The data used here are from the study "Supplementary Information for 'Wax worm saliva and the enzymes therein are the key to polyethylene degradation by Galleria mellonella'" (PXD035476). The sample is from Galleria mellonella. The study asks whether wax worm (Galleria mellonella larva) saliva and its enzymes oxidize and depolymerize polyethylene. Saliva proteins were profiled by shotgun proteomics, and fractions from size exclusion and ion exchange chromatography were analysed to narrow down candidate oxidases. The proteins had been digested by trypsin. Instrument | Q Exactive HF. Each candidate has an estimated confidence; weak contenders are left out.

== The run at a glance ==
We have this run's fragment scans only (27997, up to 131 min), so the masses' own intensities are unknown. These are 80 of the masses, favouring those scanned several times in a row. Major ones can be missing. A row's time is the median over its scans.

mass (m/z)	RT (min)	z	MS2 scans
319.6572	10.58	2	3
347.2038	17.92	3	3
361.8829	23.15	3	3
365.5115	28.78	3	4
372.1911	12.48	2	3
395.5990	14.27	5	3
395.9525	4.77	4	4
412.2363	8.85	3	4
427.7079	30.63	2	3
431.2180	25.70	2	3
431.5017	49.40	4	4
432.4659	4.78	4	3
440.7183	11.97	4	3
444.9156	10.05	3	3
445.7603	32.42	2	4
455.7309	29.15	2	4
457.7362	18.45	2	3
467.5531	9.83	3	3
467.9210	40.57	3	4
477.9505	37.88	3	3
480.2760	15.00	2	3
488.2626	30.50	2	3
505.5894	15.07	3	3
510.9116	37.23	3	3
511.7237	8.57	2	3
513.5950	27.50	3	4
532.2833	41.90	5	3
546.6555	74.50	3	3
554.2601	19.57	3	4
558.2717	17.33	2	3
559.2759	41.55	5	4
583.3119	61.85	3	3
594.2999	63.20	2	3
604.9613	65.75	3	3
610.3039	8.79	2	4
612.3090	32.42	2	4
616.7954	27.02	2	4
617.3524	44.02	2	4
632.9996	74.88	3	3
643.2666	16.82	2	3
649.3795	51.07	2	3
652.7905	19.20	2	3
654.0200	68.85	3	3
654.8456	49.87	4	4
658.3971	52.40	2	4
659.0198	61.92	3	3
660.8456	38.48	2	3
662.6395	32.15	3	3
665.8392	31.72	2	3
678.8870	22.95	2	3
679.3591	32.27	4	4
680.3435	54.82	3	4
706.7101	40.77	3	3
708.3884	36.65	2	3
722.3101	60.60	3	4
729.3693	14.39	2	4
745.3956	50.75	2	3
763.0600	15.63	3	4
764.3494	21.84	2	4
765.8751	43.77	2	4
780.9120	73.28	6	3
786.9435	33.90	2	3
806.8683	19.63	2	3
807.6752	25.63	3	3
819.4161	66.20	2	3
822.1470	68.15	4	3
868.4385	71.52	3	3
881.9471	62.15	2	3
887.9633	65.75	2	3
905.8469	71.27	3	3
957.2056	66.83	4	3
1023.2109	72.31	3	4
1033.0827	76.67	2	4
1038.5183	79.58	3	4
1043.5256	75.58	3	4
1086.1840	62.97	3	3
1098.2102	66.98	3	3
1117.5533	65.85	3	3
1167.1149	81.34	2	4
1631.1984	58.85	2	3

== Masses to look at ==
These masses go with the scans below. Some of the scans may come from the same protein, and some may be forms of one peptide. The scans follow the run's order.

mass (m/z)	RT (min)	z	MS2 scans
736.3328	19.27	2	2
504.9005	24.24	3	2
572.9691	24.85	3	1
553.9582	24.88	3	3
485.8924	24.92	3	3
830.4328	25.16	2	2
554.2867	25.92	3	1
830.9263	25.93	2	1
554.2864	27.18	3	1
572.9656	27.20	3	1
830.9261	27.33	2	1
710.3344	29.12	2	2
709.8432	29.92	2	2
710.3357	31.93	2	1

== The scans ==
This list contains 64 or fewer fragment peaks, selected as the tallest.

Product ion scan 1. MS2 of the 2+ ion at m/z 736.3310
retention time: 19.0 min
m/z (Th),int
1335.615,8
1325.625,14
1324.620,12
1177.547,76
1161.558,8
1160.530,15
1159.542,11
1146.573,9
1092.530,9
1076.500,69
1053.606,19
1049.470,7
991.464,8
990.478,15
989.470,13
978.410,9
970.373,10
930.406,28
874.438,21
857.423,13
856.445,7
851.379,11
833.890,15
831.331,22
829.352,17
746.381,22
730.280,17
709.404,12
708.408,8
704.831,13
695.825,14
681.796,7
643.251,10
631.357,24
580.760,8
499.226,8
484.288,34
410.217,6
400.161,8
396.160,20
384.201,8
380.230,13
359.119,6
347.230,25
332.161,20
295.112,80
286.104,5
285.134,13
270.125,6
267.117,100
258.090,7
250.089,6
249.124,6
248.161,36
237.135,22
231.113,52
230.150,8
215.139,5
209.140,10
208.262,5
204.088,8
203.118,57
Peptide call: M(+15.99)FTSDQDFHVTK - high, 99%
Source protein: Alaserpin isoform X7 (LOC113511617, A0A6J1WD23)
Fragment annotation: 248.16 y2, 347.23 y3, 484.29 y4, 631.36 y5, 746.38 y6, 874.44 y7, 989.47 y8, 1076.50 y9, 1177.55 y10, 1324.62 y11, 295.11 b2, 396.16 b3, 230.15 y2-H2O, 857.42 y7-NH3, 1159.54 y10-H2O, 1160.53 y10-NH3, 580.76 y10-NH3++, 231.11 b2-CH4SO, 332.16 b3-CH4SO, 970.37 b8-H2O, 267.12 a2, 209.14 int(HV-CO), 237.14 int(HV), 249.12 int(FT), 285.13 int(FH), 359.12 int(DQD), 384.20 int(FHV), 400.16 int(DFH), 990.48 y8 isotope, 1325.63 y11 isotope

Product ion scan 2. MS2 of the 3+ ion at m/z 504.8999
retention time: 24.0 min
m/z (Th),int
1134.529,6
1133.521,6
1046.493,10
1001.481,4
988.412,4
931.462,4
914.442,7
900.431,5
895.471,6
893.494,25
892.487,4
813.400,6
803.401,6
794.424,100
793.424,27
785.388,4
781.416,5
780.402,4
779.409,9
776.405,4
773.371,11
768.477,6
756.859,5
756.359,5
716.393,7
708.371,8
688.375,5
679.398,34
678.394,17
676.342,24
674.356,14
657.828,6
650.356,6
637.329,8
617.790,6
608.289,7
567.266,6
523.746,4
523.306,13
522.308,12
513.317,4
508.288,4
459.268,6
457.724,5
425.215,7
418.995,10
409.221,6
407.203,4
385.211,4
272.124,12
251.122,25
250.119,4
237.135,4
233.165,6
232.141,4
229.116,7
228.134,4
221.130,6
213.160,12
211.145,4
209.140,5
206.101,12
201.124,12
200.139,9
Peptide call: MFTSDQDFH(+57.02)VTK - medium, 65%; MFTSDQDFHVTK(+57.02) - very low, 5%; anything else - very low, 30%
Source protein: Alaserpin isoform X7 (LOC113511617, A0A6J1WD23), if the peptide is right
Fragment annotation for the leading candidate: 688.38 y5, 803.40 y6, 931.46 y7, 1046.49 y8, 523.75 y8++, 1133.52 y9, 567.27 y9++, 617.79 y10++, 523.31 y4-H2O, 785.39 y6-H2O, 914.44 y7-NH3, 457.72 y7-NH3++, 251.12 a2, 1134.53 y9 isotope

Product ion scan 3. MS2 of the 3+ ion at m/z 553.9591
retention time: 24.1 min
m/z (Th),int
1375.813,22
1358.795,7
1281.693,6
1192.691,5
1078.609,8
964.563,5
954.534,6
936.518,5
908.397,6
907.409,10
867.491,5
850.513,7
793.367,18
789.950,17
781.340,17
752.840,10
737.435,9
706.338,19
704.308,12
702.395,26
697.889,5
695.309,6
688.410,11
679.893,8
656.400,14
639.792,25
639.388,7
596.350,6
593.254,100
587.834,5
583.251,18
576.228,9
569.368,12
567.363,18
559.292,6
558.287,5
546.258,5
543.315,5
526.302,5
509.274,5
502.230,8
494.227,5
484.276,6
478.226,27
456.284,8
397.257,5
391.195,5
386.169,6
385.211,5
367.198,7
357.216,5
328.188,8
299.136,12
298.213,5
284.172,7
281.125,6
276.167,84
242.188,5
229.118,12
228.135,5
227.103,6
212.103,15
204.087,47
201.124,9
Peptide call: IKDLVSPNSLDSDTR - high, 99%
Source protein: Alaserpin isoform X7 (LOC113511617, A0A6J1WD23)
Fragment annotation: 276.17 y2, 391.20 y3, 478.23 y4, 593.25 y5, 706.34 y6, 793.37 y7, 907.41 y8, 546.26 y10++, 242.19 b2, 357.22 b3, 569.37 b5, 656.40 b6, 867.49 b8, 954.53 b9, 576.23 y5-NH3, 494.23 y9-NH3++, 936.52 b9-H2O, 201.12 int(SL), 212.10 int(PN), 229.12 int(DL), 281.13 int(SPN-H2O), 299.14 int(SPN), 328.19 int(DLV), 386.17 int(SPNS), 456.28 int(KDLV)

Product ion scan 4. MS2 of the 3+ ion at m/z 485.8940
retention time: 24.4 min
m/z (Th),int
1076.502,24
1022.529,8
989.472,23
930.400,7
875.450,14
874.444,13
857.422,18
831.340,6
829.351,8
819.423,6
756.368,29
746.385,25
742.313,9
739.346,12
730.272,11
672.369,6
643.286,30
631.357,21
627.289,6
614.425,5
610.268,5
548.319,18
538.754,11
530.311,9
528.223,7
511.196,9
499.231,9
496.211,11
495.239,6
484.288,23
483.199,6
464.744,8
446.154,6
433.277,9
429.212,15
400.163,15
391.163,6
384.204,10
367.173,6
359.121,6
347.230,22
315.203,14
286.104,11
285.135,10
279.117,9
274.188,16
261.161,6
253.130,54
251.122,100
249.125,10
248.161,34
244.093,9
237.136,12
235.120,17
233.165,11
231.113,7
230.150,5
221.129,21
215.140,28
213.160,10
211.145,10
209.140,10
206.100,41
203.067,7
Against scan 1, this peptide measures about 15.99 Da lighter. Recurring here: scan 1's y2, y3, y4, y5, y6, y7, y8 and y9. Shifted by that mass: that scan's b2 to 279.12.
Peptide call: MFTSDQDFHVTK - high, 99%
Source protein: Alaserpin isoform X7 (LOC113511617, A0A6J1WD23)
Fragment annotation: 248.16 y2, 347.23 y3, 484.29 y4, 631.36 y5, 746.39 y6, 874.44 y7, 989.47 y8, 495.24 y8++, 1076.50 y9, 538.75 y9++, 279.12 b2, 230.15 y2-H2O, 857.42 y7-NH3, 429.21 y7-NH3++, 251.12 a2, 359.12 int(DQD), 384.20 int(FHV), 391.16 int(QDF), 400.16 int(DFH), 446.15 int(SDQD), 499.23 int(DFHV), 528.22 int(QDFH), 875.45 y7 isotope

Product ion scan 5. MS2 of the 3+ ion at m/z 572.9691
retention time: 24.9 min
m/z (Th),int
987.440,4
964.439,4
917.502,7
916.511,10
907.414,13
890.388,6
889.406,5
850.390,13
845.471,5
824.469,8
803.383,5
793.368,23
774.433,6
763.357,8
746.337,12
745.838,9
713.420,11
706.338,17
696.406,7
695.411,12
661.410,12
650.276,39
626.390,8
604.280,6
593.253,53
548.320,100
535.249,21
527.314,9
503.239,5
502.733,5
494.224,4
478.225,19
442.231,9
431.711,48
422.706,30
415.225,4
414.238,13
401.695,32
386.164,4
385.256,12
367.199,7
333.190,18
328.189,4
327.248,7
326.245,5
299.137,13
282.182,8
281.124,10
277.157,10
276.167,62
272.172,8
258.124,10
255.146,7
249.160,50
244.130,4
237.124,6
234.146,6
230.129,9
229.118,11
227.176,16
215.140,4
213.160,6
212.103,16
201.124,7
Peptide call: (+57.02)-IKDLVSPNSLDSDTR - very low, 20%; IK(+57.02)DLVSPNSLDSDTR - very low, 20%; anything else - low, 60%
Source protein: Alaserpin isoform X7 (LOC113511617, A0A6J1WD23), if the peptide is right
Fragment annotation for the leading candidate: 276.17 y2, 478.23 y4, 593.25 y5, 706.34 y6, 793.37 y7, 907.41 y8, 502.73 y9++, 414.24 b3, 527.31 b4, 626.39 b5, 713.42 b6, 889.41 y8-H2O, 890.39 y8-NH3, 987.44 y9-NH3, 494.22 y9-NH3++, 282.18 b2-NH3, 695.41 b6-H2O, 281.12 int(SPN-H2O), 299.14 int(SPN), 328.19 int(DLV), 386.16 int(SPNS), 503.24 y9++ isotope

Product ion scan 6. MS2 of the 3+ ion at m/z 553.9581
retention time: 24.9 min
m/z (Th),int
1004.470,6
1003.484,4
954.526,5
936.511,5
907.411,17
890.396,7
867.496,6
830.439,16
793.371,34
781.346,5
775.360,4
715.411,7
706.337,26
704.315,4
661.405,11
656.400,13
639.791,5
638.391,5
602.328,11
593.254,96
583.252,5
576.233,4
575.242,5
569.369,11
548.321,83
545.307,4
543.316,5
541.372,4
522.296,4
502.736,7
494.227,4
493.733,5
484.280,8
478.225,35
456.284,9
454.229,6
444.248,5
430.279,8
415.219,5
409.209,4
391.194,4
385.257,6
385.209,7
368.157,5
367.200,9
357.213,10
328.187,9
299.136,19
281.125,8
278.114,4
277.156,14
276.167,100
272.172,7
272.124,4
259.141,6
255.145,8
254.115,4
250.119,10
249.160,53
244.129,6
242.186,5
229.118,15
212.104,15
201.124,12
Same precursor as scan 3. Recurring here: scan 3's b9, y2, y3, y4, y5, y6, y7 and y8.
Peptide call: IKDLVSPNSLDSDTR - high, 99%
Source protein: Alaserpin isoform X7 (LOC113511617, A0A6J1WD23)
Fragment annotation: 276.17 y2, 391.19 y3, 478.23 y4, 593.25 y5, 706.34 y6, 793.37 y7, 907.41 y8, 1004.47 y9, 502.74 y9++, 242.19 b2, 357.21 b3, 569.37 b5, 656.40 b6, 867.50 b8, 954.53 b9, 259.14 y2-NH3, 575.24 y5-H2O, 775.36 y7-H2O, 493.73 y9-H2O++, 494.23 y9-NH3++, 638.39 b6-H2O, 936.51 b9-H2O, 541.37 a5, 201.12 int(SL), 212.10 int(PN), 229.12 int(DL), 244.13 int(KD), 281.13 int(SPN-H2O), 299.14 int(SPN), 328.19 int(DLV), 415.22 int(DLVS), 456.28 int(KDLV)

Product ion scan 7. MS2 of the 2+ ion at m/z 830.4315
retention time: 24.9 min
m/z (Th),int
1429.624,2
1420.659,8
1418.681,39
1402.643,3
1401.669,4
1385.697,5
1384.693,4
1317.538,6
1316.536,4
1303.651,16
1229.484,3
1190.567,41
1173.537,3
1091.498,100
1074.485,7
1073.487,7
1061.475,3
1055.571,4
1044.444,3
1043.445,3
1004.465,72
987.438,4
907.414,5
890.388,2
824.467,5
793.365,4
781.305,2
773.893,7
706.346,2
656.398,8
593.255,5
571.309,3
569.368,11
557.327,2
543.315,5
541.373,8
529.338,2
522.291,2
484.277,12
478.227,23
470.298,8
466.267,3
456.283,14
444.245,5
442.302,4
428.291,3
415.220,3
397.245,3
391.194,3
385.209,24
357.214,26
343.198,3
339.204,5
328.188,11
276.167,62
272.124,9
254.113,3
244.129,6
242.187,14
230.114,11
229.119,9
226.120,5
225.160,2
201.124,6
The same neutral mass as scan 6, at another charge and at about the same time. The peaks in common include that scan's b6, y2, y3, y4, y5, y7, y8 and y9.
Peptide call: IKDLVSPNSLDSDTR - high, 99%
Source protein: Alaserpin isoform X7 (LOC113511617, A0A6J1WD23)
Fragment annotation: 276.17 y2, 391.19 y3, 478.23 y4, 593.26 y5, 793.37 y7, 907.41 y8, 1004.47 y9, 1091.50 y10, 1190.57 y11, 1303.65 y12, 1418.68 y13, 773.89 y14++, 242.19 b2, 357.21 b3, 470.30 b4, 569.37 b5, 656.40 b6, 1384.69 b13, 890.39 y8-NH3, 987.44 y9-NH3, 1073.49 y10-H2O, 1173.54 y11-NH3, 225.16 b2-NH3, 339.20 b3-H2O, 442.30 a4, 541.37 a5, 201.12 int(SL), 229.12 int(DL), 244.13 int(KD), 328.19 int(DLV), 397.25 int(LVSP), 415.22 int(DLVS), 456.28 int(KDLV), 1074.49 y10-H2O isotope, 1385.70 b13 isotope

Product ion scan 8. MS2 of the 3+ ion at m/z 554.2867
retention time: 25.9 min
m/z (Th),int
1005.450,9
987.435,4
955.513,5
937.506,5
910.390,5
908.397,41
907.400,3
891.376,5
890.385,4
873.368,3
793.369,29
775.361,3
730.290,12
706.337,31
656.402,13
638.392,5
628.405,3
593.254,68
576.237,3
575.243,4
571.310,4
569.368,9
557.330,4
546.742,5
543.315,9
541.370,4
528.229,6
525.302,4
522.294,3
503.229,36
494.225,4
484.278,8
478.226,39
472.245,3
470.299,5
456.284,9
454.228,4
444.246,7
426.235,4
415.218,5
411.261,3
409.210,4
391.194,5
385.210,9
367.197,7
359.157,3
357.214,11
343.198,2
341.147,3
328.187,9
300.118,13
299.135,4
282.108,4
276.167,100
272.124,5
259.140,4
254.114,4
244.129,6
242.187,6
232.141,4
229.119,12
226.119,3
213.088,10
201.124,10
Compared with scan 3, this peptide measures about 0.98 Da heavier. Recurring here: that scan's b5, b6, y2, y3, y4, y5, y6 and y7. Shifted by that mass, divided by the ion's charge: that scan's b9 to 955.51, y8 to 908.40, y10++ to 546.74.
Peptide call: IKDLVSPN(+0.98)SLDSDTR - high, 99%
Source protein: Alaserpin isoform X7 (LOC113511617, A0A6J1WD23)
Fragment annotation: 276.17 y2, 391.19 y3, 478.23 y4, 593.25 y5, 706.34 y6, 793.37 y7, 908.40 y8, 1005.45 y9, 503.23 y9++, 546.74 y10++, 242.19 b2, 357.21 b3, 470.30 b4, 569.37 b5, 656.40 b6, 955.51 b9, 259.14 y2-NH3, 575.24 y5-H2O, 775.36 y7-H2O, 890.39 y8-H2O, 891.38 y8-NH3, 987.44 y9-H2O, 494.23 y9-H2O++, 638.39 b6-H2O, 937.51 b9-H2O, 541.37 a5, 628.41 a6, 201.12 int(SL), 213.09 int(PN(+0.98)), 229.12 int(DL), 244.13 int(KD), 282.11 int(SPN(+0.98)-H2O), 300.12 int(SPN(+0.98)), 328.19 int(DLV), 415.22 int(DLVS), 456.28 int(KDLV), 528.23 int(PN(+0.98)SLD)

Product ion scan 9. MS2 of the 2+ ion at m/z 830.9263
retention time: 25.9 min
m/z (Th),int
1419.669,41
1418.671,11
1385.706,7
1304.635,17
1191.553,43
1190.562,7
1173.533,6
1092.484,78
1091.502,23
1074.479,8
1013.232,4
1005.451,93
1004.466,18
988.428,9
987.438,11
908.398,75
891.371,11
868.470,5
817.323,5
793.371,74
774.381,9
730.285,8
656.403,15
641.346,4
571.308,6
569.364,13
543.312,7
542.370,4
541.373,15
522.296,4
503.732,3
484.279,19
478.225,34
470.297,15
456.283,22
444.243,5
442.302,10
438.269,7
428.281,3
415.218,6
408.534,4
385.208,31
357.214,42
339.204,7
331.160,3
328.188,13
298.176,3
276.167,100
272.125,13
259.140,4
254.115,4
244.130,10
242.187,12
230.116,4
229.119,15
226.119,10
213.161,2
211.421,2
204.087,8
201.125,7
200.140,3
The same neutral mass as scan 8, in a different charge state and at about the same time. Shared peaks include that scan's b4, b5, b6, y2, y4, y7, y8 and y9.
Peptide call: IKDLVSPN(+0.98)SLDSDTR - high, 99%
Source protein: Alaserpin isoform X7 (LOC113511617, A0A6J1WD23)
Fragment annotation: 276.17 y2, 478.23 y4, 793.37 y7, 908.40 y8, 1005.45 y9, 1092.48 y10, 1191.55 y11, 1304.64 y12, 1419.67 y13, 774.38 y14++, 242.19 b2, 357.21 b3, 470.30 b4, 569.36 b5, 656.40 b6, 259.14 y2-NH3, 891.37 y8-NH3, 987.44 y9-H2O, 988.43 y9-NH3, 1074.48 y10-H2O, 1173.53 y11-H2O, 339.20 b3-H2O, 442.30 a4, 541.37 a5, 201.13 int(SL), 213.16 int(LV), 229.12 int(DL), 244.13 int(KD), 328.19 int(DLV), 415.22 int(DLVS), 456.28 int(KDLV)

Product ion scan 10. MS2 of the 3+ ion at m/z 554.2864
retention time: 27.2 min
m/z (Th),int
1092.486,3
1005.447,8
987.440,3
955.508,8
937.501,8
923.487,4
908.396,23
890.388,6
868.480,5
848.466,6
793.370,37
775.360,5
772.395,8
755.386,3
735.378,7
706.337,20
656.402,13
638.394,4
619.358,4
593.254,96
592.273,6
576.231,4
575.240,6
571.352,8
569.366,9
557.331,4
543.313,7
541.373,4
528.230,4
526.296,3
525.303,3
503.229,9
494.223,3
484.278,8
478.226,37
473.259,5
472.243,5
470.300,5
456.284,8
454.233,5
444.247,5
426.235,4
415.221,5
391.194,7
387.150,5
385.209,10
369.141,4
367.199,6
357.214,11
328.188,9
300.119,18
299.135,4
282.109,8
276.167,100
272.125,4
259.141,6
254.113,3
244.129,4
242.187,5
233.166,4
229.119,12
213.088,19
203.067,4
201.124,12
Same neutral mass as scan 9, at another charge. Shared peaks include that scan's b5, b6, y2, y4, y7, y8, y9 and y10.
Peptide call: IKDLVSPN(+0.98)SLDSDTR - high, 99%
Source protein: Alaserpin isoform X7 (LOC113511617, A0A6J1WD23)
Fragment annotation: 276.17 y2, 391.19 y3, 478.23 y4, 593.25 y5, 706.34 y6, 793.37 y7, 908.40 y8, 1005.45 y9, 503.23 y9++, 1092.49 y10, 242.19 b2, 357.21 b3, 470.30 b4, 569.37 b5, 656.40 b6, 868.48 b8, 955.51 b9, 259.14 y2-NH3, 575.24 y5-H2O, 576.23 y5-NH3, 775.36 y7-H2O, 890.39 y8-H2O, 987.44 y9-H2O, 494.22 y9-H2O++, 638.39 b6-H2O, 937.50 b9-H2O, 541.37 a5, 201.12 int(SL), 203.07 int(N(+0.98)S), 213.09 int(PN(+0.98)), 229.12 int(DL), 244.13 int(KD), 282.11 int(SPN(+0.98)-H2O), 300.12 int(SPN(+0.98)), 328.19 int(DLV), 387.15 int(SPN(+0.98)S), 415.22 int(DLVS), 456.28 int(KDLV), 528.23 int(PN(+0.98)SLD)

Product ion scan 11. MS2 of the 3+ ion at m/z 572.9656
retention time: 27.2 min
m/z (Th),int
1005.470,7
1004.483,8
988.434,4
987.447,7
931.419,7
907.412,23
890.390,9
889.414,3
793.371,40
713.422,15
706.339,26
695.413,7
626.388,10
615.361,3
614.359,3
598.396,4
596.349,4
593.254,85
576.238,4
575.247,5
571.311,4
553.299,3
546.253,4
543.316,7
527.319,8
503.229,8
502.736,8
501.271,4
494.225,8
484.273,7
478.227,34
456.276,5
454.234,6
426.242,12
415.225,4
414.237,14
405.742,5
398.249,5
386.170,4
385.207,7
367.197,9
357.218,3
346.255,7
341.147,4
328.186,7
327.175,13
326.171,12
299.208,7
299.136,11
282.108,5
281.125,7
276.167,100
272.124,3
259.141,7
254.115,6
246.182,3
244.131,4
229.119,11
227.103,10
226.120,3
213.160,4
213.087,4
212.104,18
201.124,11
Peptide call: IK(+57.02)DLVSPNSLDSDTR - low, 40%; (+57.02)-IKDLVSPNSLDSDTR - very low, 30%; anything else - very low, 30%
Source protein: Alaserpin isoform X7 (LOC113511617, A0A6J1WD23), if the peptide is right
Fragment annotation for the leading candidate: 276.17 y2, 478.23 y4, 593.25 y5, 706.34 y6, 793.37 y7, 907.41 y8, 502.74 y9++, 546.25 y10++, 299.21 b2, 414.24 b3, 527.32 b4, 626.39 b5, 713.42 b6, 357.22 b6++, 405.74 b7++, 259.14 y2-NH3, 575.25 y5-H2O, 890.39 y8-NH3, 987.45 y9-NH3, 494.23 y9-NH3++, 695.41 b6-H2O, 598.40 a5, 201.12 int(SL), 212.10 int(PN), 213.16 int(LV), 229.12 int(DL), 281.13 int(SPN-H2O), 299.14 int(SPN), 328.19 int(DLV), 386.17 int(SPNS)

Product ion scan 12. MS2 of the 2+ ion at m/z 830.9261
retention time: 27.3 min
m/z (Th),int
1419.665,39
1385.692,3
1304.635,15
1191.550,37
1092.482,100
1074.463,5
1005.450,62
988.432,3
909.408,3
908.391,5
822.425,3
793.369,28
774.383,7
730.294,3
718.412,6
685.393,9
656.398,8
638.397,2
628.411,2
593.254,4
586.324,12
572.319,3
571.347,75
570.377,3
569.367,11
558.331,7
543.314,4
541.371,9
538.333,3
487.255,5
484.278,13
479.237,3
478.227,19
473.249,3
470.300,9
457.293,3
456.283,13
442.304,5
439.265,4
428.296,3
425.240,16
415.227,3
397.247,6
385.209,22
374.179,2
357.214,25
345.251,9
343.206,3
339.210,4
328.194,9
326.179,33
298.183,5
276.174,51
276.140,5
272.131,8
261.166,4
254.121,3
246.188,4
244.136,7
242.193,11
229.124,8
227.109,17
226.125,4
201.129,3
The same neutral mass as scan 10, at another charge and at about the same time. Shared peaks include scan 10's b5, b6, y4, y5, y7, y8, y9 and y10.
Peptide call: IKDLVSPN(+0.98)SLDSDTR - high, 99%
Source protein: Alaserpin isoform X7 (LOC113511617, A0A6J1WD23)
Fragment annotation: 478.23 y4, 593.25 y5, 793.37 y7, 908.39 y8, 1005.45 y9, 1092.48 y10, 1191.55 y11, 1304.64 y12, 1419.67 y13, 774.38 y14++, 357.21 b3, 470.30 b4, 569.37 b5, 656.40 b6, 1385.69 b13, 988.43 y9-NH3, 1074.46 y10-H2O, 442.30 a4, 541.37 a5, 397.25 int(LVSP), 456.28 int(KDLV)

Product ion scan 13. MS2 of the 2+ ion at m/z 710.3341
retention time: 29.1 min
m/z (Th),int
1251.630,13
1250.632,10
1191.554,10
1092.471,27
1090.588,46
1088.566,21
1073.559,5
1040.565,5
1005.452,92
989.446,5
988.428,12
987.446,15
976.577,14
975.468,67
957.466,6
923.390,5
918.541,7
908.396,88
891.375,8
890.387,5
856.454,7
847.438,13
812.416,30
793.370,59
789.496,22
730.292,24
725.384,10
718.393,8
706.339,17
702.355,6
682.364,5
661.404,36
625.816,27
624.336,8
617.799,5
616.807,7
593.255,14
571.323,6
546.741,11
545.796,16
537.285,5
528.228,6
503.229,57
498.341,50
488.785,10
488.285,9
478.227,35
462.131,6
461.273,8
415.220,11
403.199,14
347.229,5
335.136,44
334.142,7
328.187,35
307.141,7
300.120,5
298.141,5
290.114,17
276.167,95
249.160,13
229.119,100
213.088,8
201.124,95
Against scan 10, this peptide measures about 241.18 Da lighter. The peaks in common include that scan's y2, y4, y5, y6, y7, y8, y9 and y9++. Moved by the same mass: that scan's b4 to 229.12 (b2 here), b5 to 328.19 (b3 here), b6 to 415.22 (b4 here).
Peptide call: DLVSPN(+0.98)SLDSDTR - high, 99%
Source protein: Alaserpin isoform X7 (LOC113511617, A0A6J1WD23)
Fragment annotation: 276.17 y2, 478.23 y4, 593.26 y5, 706.34 y6, 793.37 y7, 908.40 y8, 1005.45 y9, 503.23 y9++, 546.74 y10++, 1191.55 y11, 229.12 b2, 328.19 b3, 415.22 b4, 890.39 y8-H2O, 891.38 y8-NH3, 987.45 y9-H2O, 988.43 y9-NH3, 201.12 a2, 213.09 int(PN(+0.98)), 300.12 int(SPN(+0.98)), 528.23 int(PN(+0.98)SLD)

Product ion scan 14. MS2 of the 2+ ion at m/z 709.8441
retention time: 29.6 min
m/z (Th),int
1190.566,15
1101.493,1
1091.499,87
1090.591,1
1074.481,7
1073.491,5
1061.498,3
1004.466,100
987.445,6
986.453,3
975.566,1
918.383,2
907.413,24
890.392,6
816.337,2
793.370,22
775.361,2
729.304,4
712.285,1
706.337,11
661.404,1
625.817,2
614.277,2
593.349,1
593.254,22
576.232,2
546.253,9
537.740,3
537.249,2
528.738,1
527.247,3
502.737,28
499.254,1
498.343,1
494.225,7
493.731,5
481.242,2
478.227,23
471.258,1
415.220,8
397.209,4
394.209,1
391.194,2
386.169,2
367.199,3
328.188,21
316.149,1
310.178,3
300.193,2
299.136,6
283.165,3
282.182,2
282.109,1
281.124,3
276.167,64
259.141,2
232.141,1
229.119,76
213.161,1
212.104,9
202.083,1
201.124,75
Compared with scan 13, this peptide measures about 0.98 Da lighter. Recurring here: that scan's b2, b3, b4, y2, y4, y5, y6 and y7. Moved by the same mass, divided by the ion's charge: that scan's y8 to 907.41, y9 to 1004.47, y9++ to 502.74, y10++ to 546.25, y11 to 1190.57.
Peptide call: DLVSPNSLDSDTR - high, 99%
Source protein: Alaserpin isoform X7 (LOC113511617, A0A6J1WD23)
Fragment annotation: 276.17 y2, 391.19 y3, 478.23 y4, 593.25 y5, 706.34 y6, 793.37 y7, 907.41 y8, 1004.47 y9, 502.74 y9++, 1091.50 y10, 546.25 y10++, 1190.57 y11, 229.12 b2, 328.19 b3, 415.22 b4, 259.14 y2-NH3, 576.23 y5-NH3, 775.36 y7-H2O, 890.39 y8-NH3, 986.45 y9-H2O, 987.45 y9-NH3, 493.73 y9-H2O++, 494.23 y9-NH3++, 1073.49 y10-H2O, 1074.48 y10-NH3, 537.25 y10-H2O++, 537.74 y10-NH3++, 310.18 b3-H2O, 397.21 b4-H2O, 201.12 a2, 300.19 a3, 202.08 int(NS), 212.10 int(PN), 213.16 int(LV), 281.12 int(SPN-H2O), 299.14 int(SPN), 316.15 int(SLD), 386.17 int(SPNS), 527.25 int(PNSLD), 614.28 int(PNSLDS)

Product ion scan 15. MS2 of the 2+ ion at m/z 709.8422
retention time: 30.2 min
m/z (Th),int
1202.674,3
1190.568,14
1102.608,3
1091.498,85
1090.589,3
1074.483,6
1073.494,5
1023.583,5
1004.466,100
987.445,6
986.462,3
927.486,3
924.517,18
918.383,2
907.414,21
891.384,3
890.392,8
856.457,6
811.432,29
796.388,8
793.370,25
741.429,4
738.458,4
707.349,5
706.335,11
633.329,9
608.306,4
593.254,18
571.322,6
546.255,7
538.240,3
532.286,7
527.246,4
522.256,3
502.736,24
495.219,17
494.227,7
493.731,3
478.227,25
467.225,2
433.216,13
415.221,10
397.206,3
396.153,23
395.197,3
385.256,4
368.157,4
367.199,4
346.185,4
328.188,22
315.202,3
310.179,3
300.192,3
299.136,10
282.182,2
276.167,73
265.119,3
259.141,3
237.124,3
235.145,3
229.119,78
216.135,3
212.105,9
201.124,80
The same precursor as scan 14. The peaks in common include that scan's y6, y7, y8, y9, y9++, y10, y10++ and y11.
Peptide call: DLVSPNSLDSDTR - high, 99%
Source protein: Alaserpin isoform X7 (LOC113511617, A0A6J1WD23)
Fragment annotation: 276.17 y2, 478.23 y4, 593.25 y5, 706.34 y6, 793.37 y7, 907.41 y8, 1004.47 y9, 502.74 y9++, 1091.50 y10, 546.26 y10++, 1190.57 y11, 229.12 b2, 328.19 b3, 415.22 b4, 259.14 y2-NH3, 890.39 y8-NH3, 986.46 y9-H2O, 987.45 y9-NH3, 493.73 y9-H2O++, 494.23 y9-NH3++, 1073.49 y10-H2O, 310.18 b3-H2O, 397.21 b4-H2O, 608.31 b6-H2O, 201.12 a2, 300.19 a3, 212.11 int(PN), 299.14 int(SPN), 527.25 int(PNSLD)

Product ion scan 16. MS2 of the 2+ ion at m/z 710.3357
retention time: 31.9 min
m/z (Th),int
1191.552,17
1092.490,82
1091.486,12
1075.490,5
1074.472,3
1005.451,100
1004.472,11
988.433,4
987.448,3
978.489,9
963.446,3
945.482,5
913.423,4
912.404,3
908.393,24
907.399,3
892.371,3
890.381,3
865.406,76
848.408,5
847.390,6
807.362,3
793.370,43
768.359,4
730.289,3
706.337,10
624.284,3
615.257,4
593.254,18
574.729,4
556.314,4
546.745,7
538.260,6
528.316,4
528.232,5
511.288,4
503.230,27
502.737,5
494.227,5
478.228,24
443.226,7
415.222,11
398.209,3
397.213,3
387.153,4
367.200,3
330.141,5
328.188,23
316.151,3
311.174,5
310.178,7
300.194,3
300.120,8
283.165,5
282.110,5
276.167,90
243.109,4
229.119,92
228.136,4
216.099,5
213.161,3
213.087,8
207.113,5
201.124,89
The same precursor as scan 13, but 3 min later. Shared peaks include that scan's y5, y6, y7, y8, y9, y9++, y10++ and y11.
Peptide call: DLVSPN(+0.98)SLDSDTR - high, 99%
Source protein: Alaserpin isoform X7 (LOC113511617, A0A6J1WD23)
Fragment annotation: 276.17 y2, 478.23 y4, 593.25 y5, 706.34 y6, 793.37 y7, 908.39 y8, 1005.45 y9, 503.23 y9++, 1092.49 y10, 546.75 y10++, 1191.55 y11, 229.12 b2, 328.19 b3, 415.22 b4, 890.38 y8-H2O, 987.45 y9-H2O, 988.43 y9-NH3, 494.23 y9-H2O++, 1074.47 y10-H2O, 310.18 b3-H2O, 397.21 b4-H2O, 201.12 a2, 300.19 a3, 213.09 int(PN(+0.98)), 213.16 int(LV), 282.11 int(SPN(+0.98)-H2O), 300.12 int(SPN(+0.98)), 316.15 int(N(+0.98)SL), 387.15 int(SPN(+0.98)S), 528.23 int(PN(+0.98)SLD)

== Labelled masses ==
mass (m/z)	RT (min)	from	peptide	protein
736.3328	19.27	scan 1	M(+15.99)FTSDQDFHVTK	Alaserpin isoform X7 (A0A6J1WD23)
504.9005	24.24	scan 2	MFTSDQDFH(+57.02)VTK (uncertain)	Alaserpin isoform X7 (A0A6J1WD23), if the peptide is right
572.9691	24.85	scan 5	(+57.02)-IKDLVSPNSLDSDTR (only a guess)	Alaserpin isoform X7 (A0A6J1WD23), if the peptide is right
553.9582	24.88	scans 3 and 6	IKDLVSPNSLDSDTR	Alaserpin isoform X7 (A0A6J1WD23)
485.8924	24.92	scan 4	MFTSDQDFHVTK	Alaserpin isoform X7 (A0A6J1WD23)
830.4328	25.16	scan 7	IKDLVSPNSLDSDTR	Alaserpin isoform X7 (A0A6J1WD23)
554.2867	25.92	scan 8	IKDLVSPN(+0.98)SLDSDTR	Alaserpin isoform X7 (A0A6J1WD23)
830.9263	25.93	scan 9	IKDLVSPN(+0.98)SLDSDTR	Alaserpin isoform X7 (A0A6J1WD23)
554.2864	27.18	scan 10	IKDLVSPN(+0.98)SLDSDTR	Alaserpin isoform X7 (A0A6J1WD23)
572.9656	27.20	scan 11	IK(+57.02)DLVSPNSLDSDTR (only a guess)	Alaserpin isoform X7 (A0A6J1WD23), if the peptide is right
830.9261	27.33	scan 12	IKDLVSPN(+0.98)SLDSDTR	Alaserpin isoform X7 (A0A6J1WD23)
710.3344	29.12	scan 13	DLVSPN(+0.98)SLDSDTR	Alaserpin isoform X7 (A0A6J1WD23)
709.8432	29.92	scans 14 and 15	DLVSPNSLDSDTR	Alaserpin isoform X7 (A0A6J1WD23)
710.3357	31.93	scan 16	DLVSPN(+0.98)SLDSDTR	Alaserpin isoform X7 (A0A6J1WD23)

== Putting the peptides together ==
- Scans 1, 3, 4, 6, 7, 8, 9, 10, 12, 13, 14, 15 and 16: 3 peptides of Alaserpin isoform X7 (LOC113511617, A0A6J1WD23). These scans cover residues 165-179 and 199-210 of its 396 residues. Scans 2, 5 and 11 may belong here too.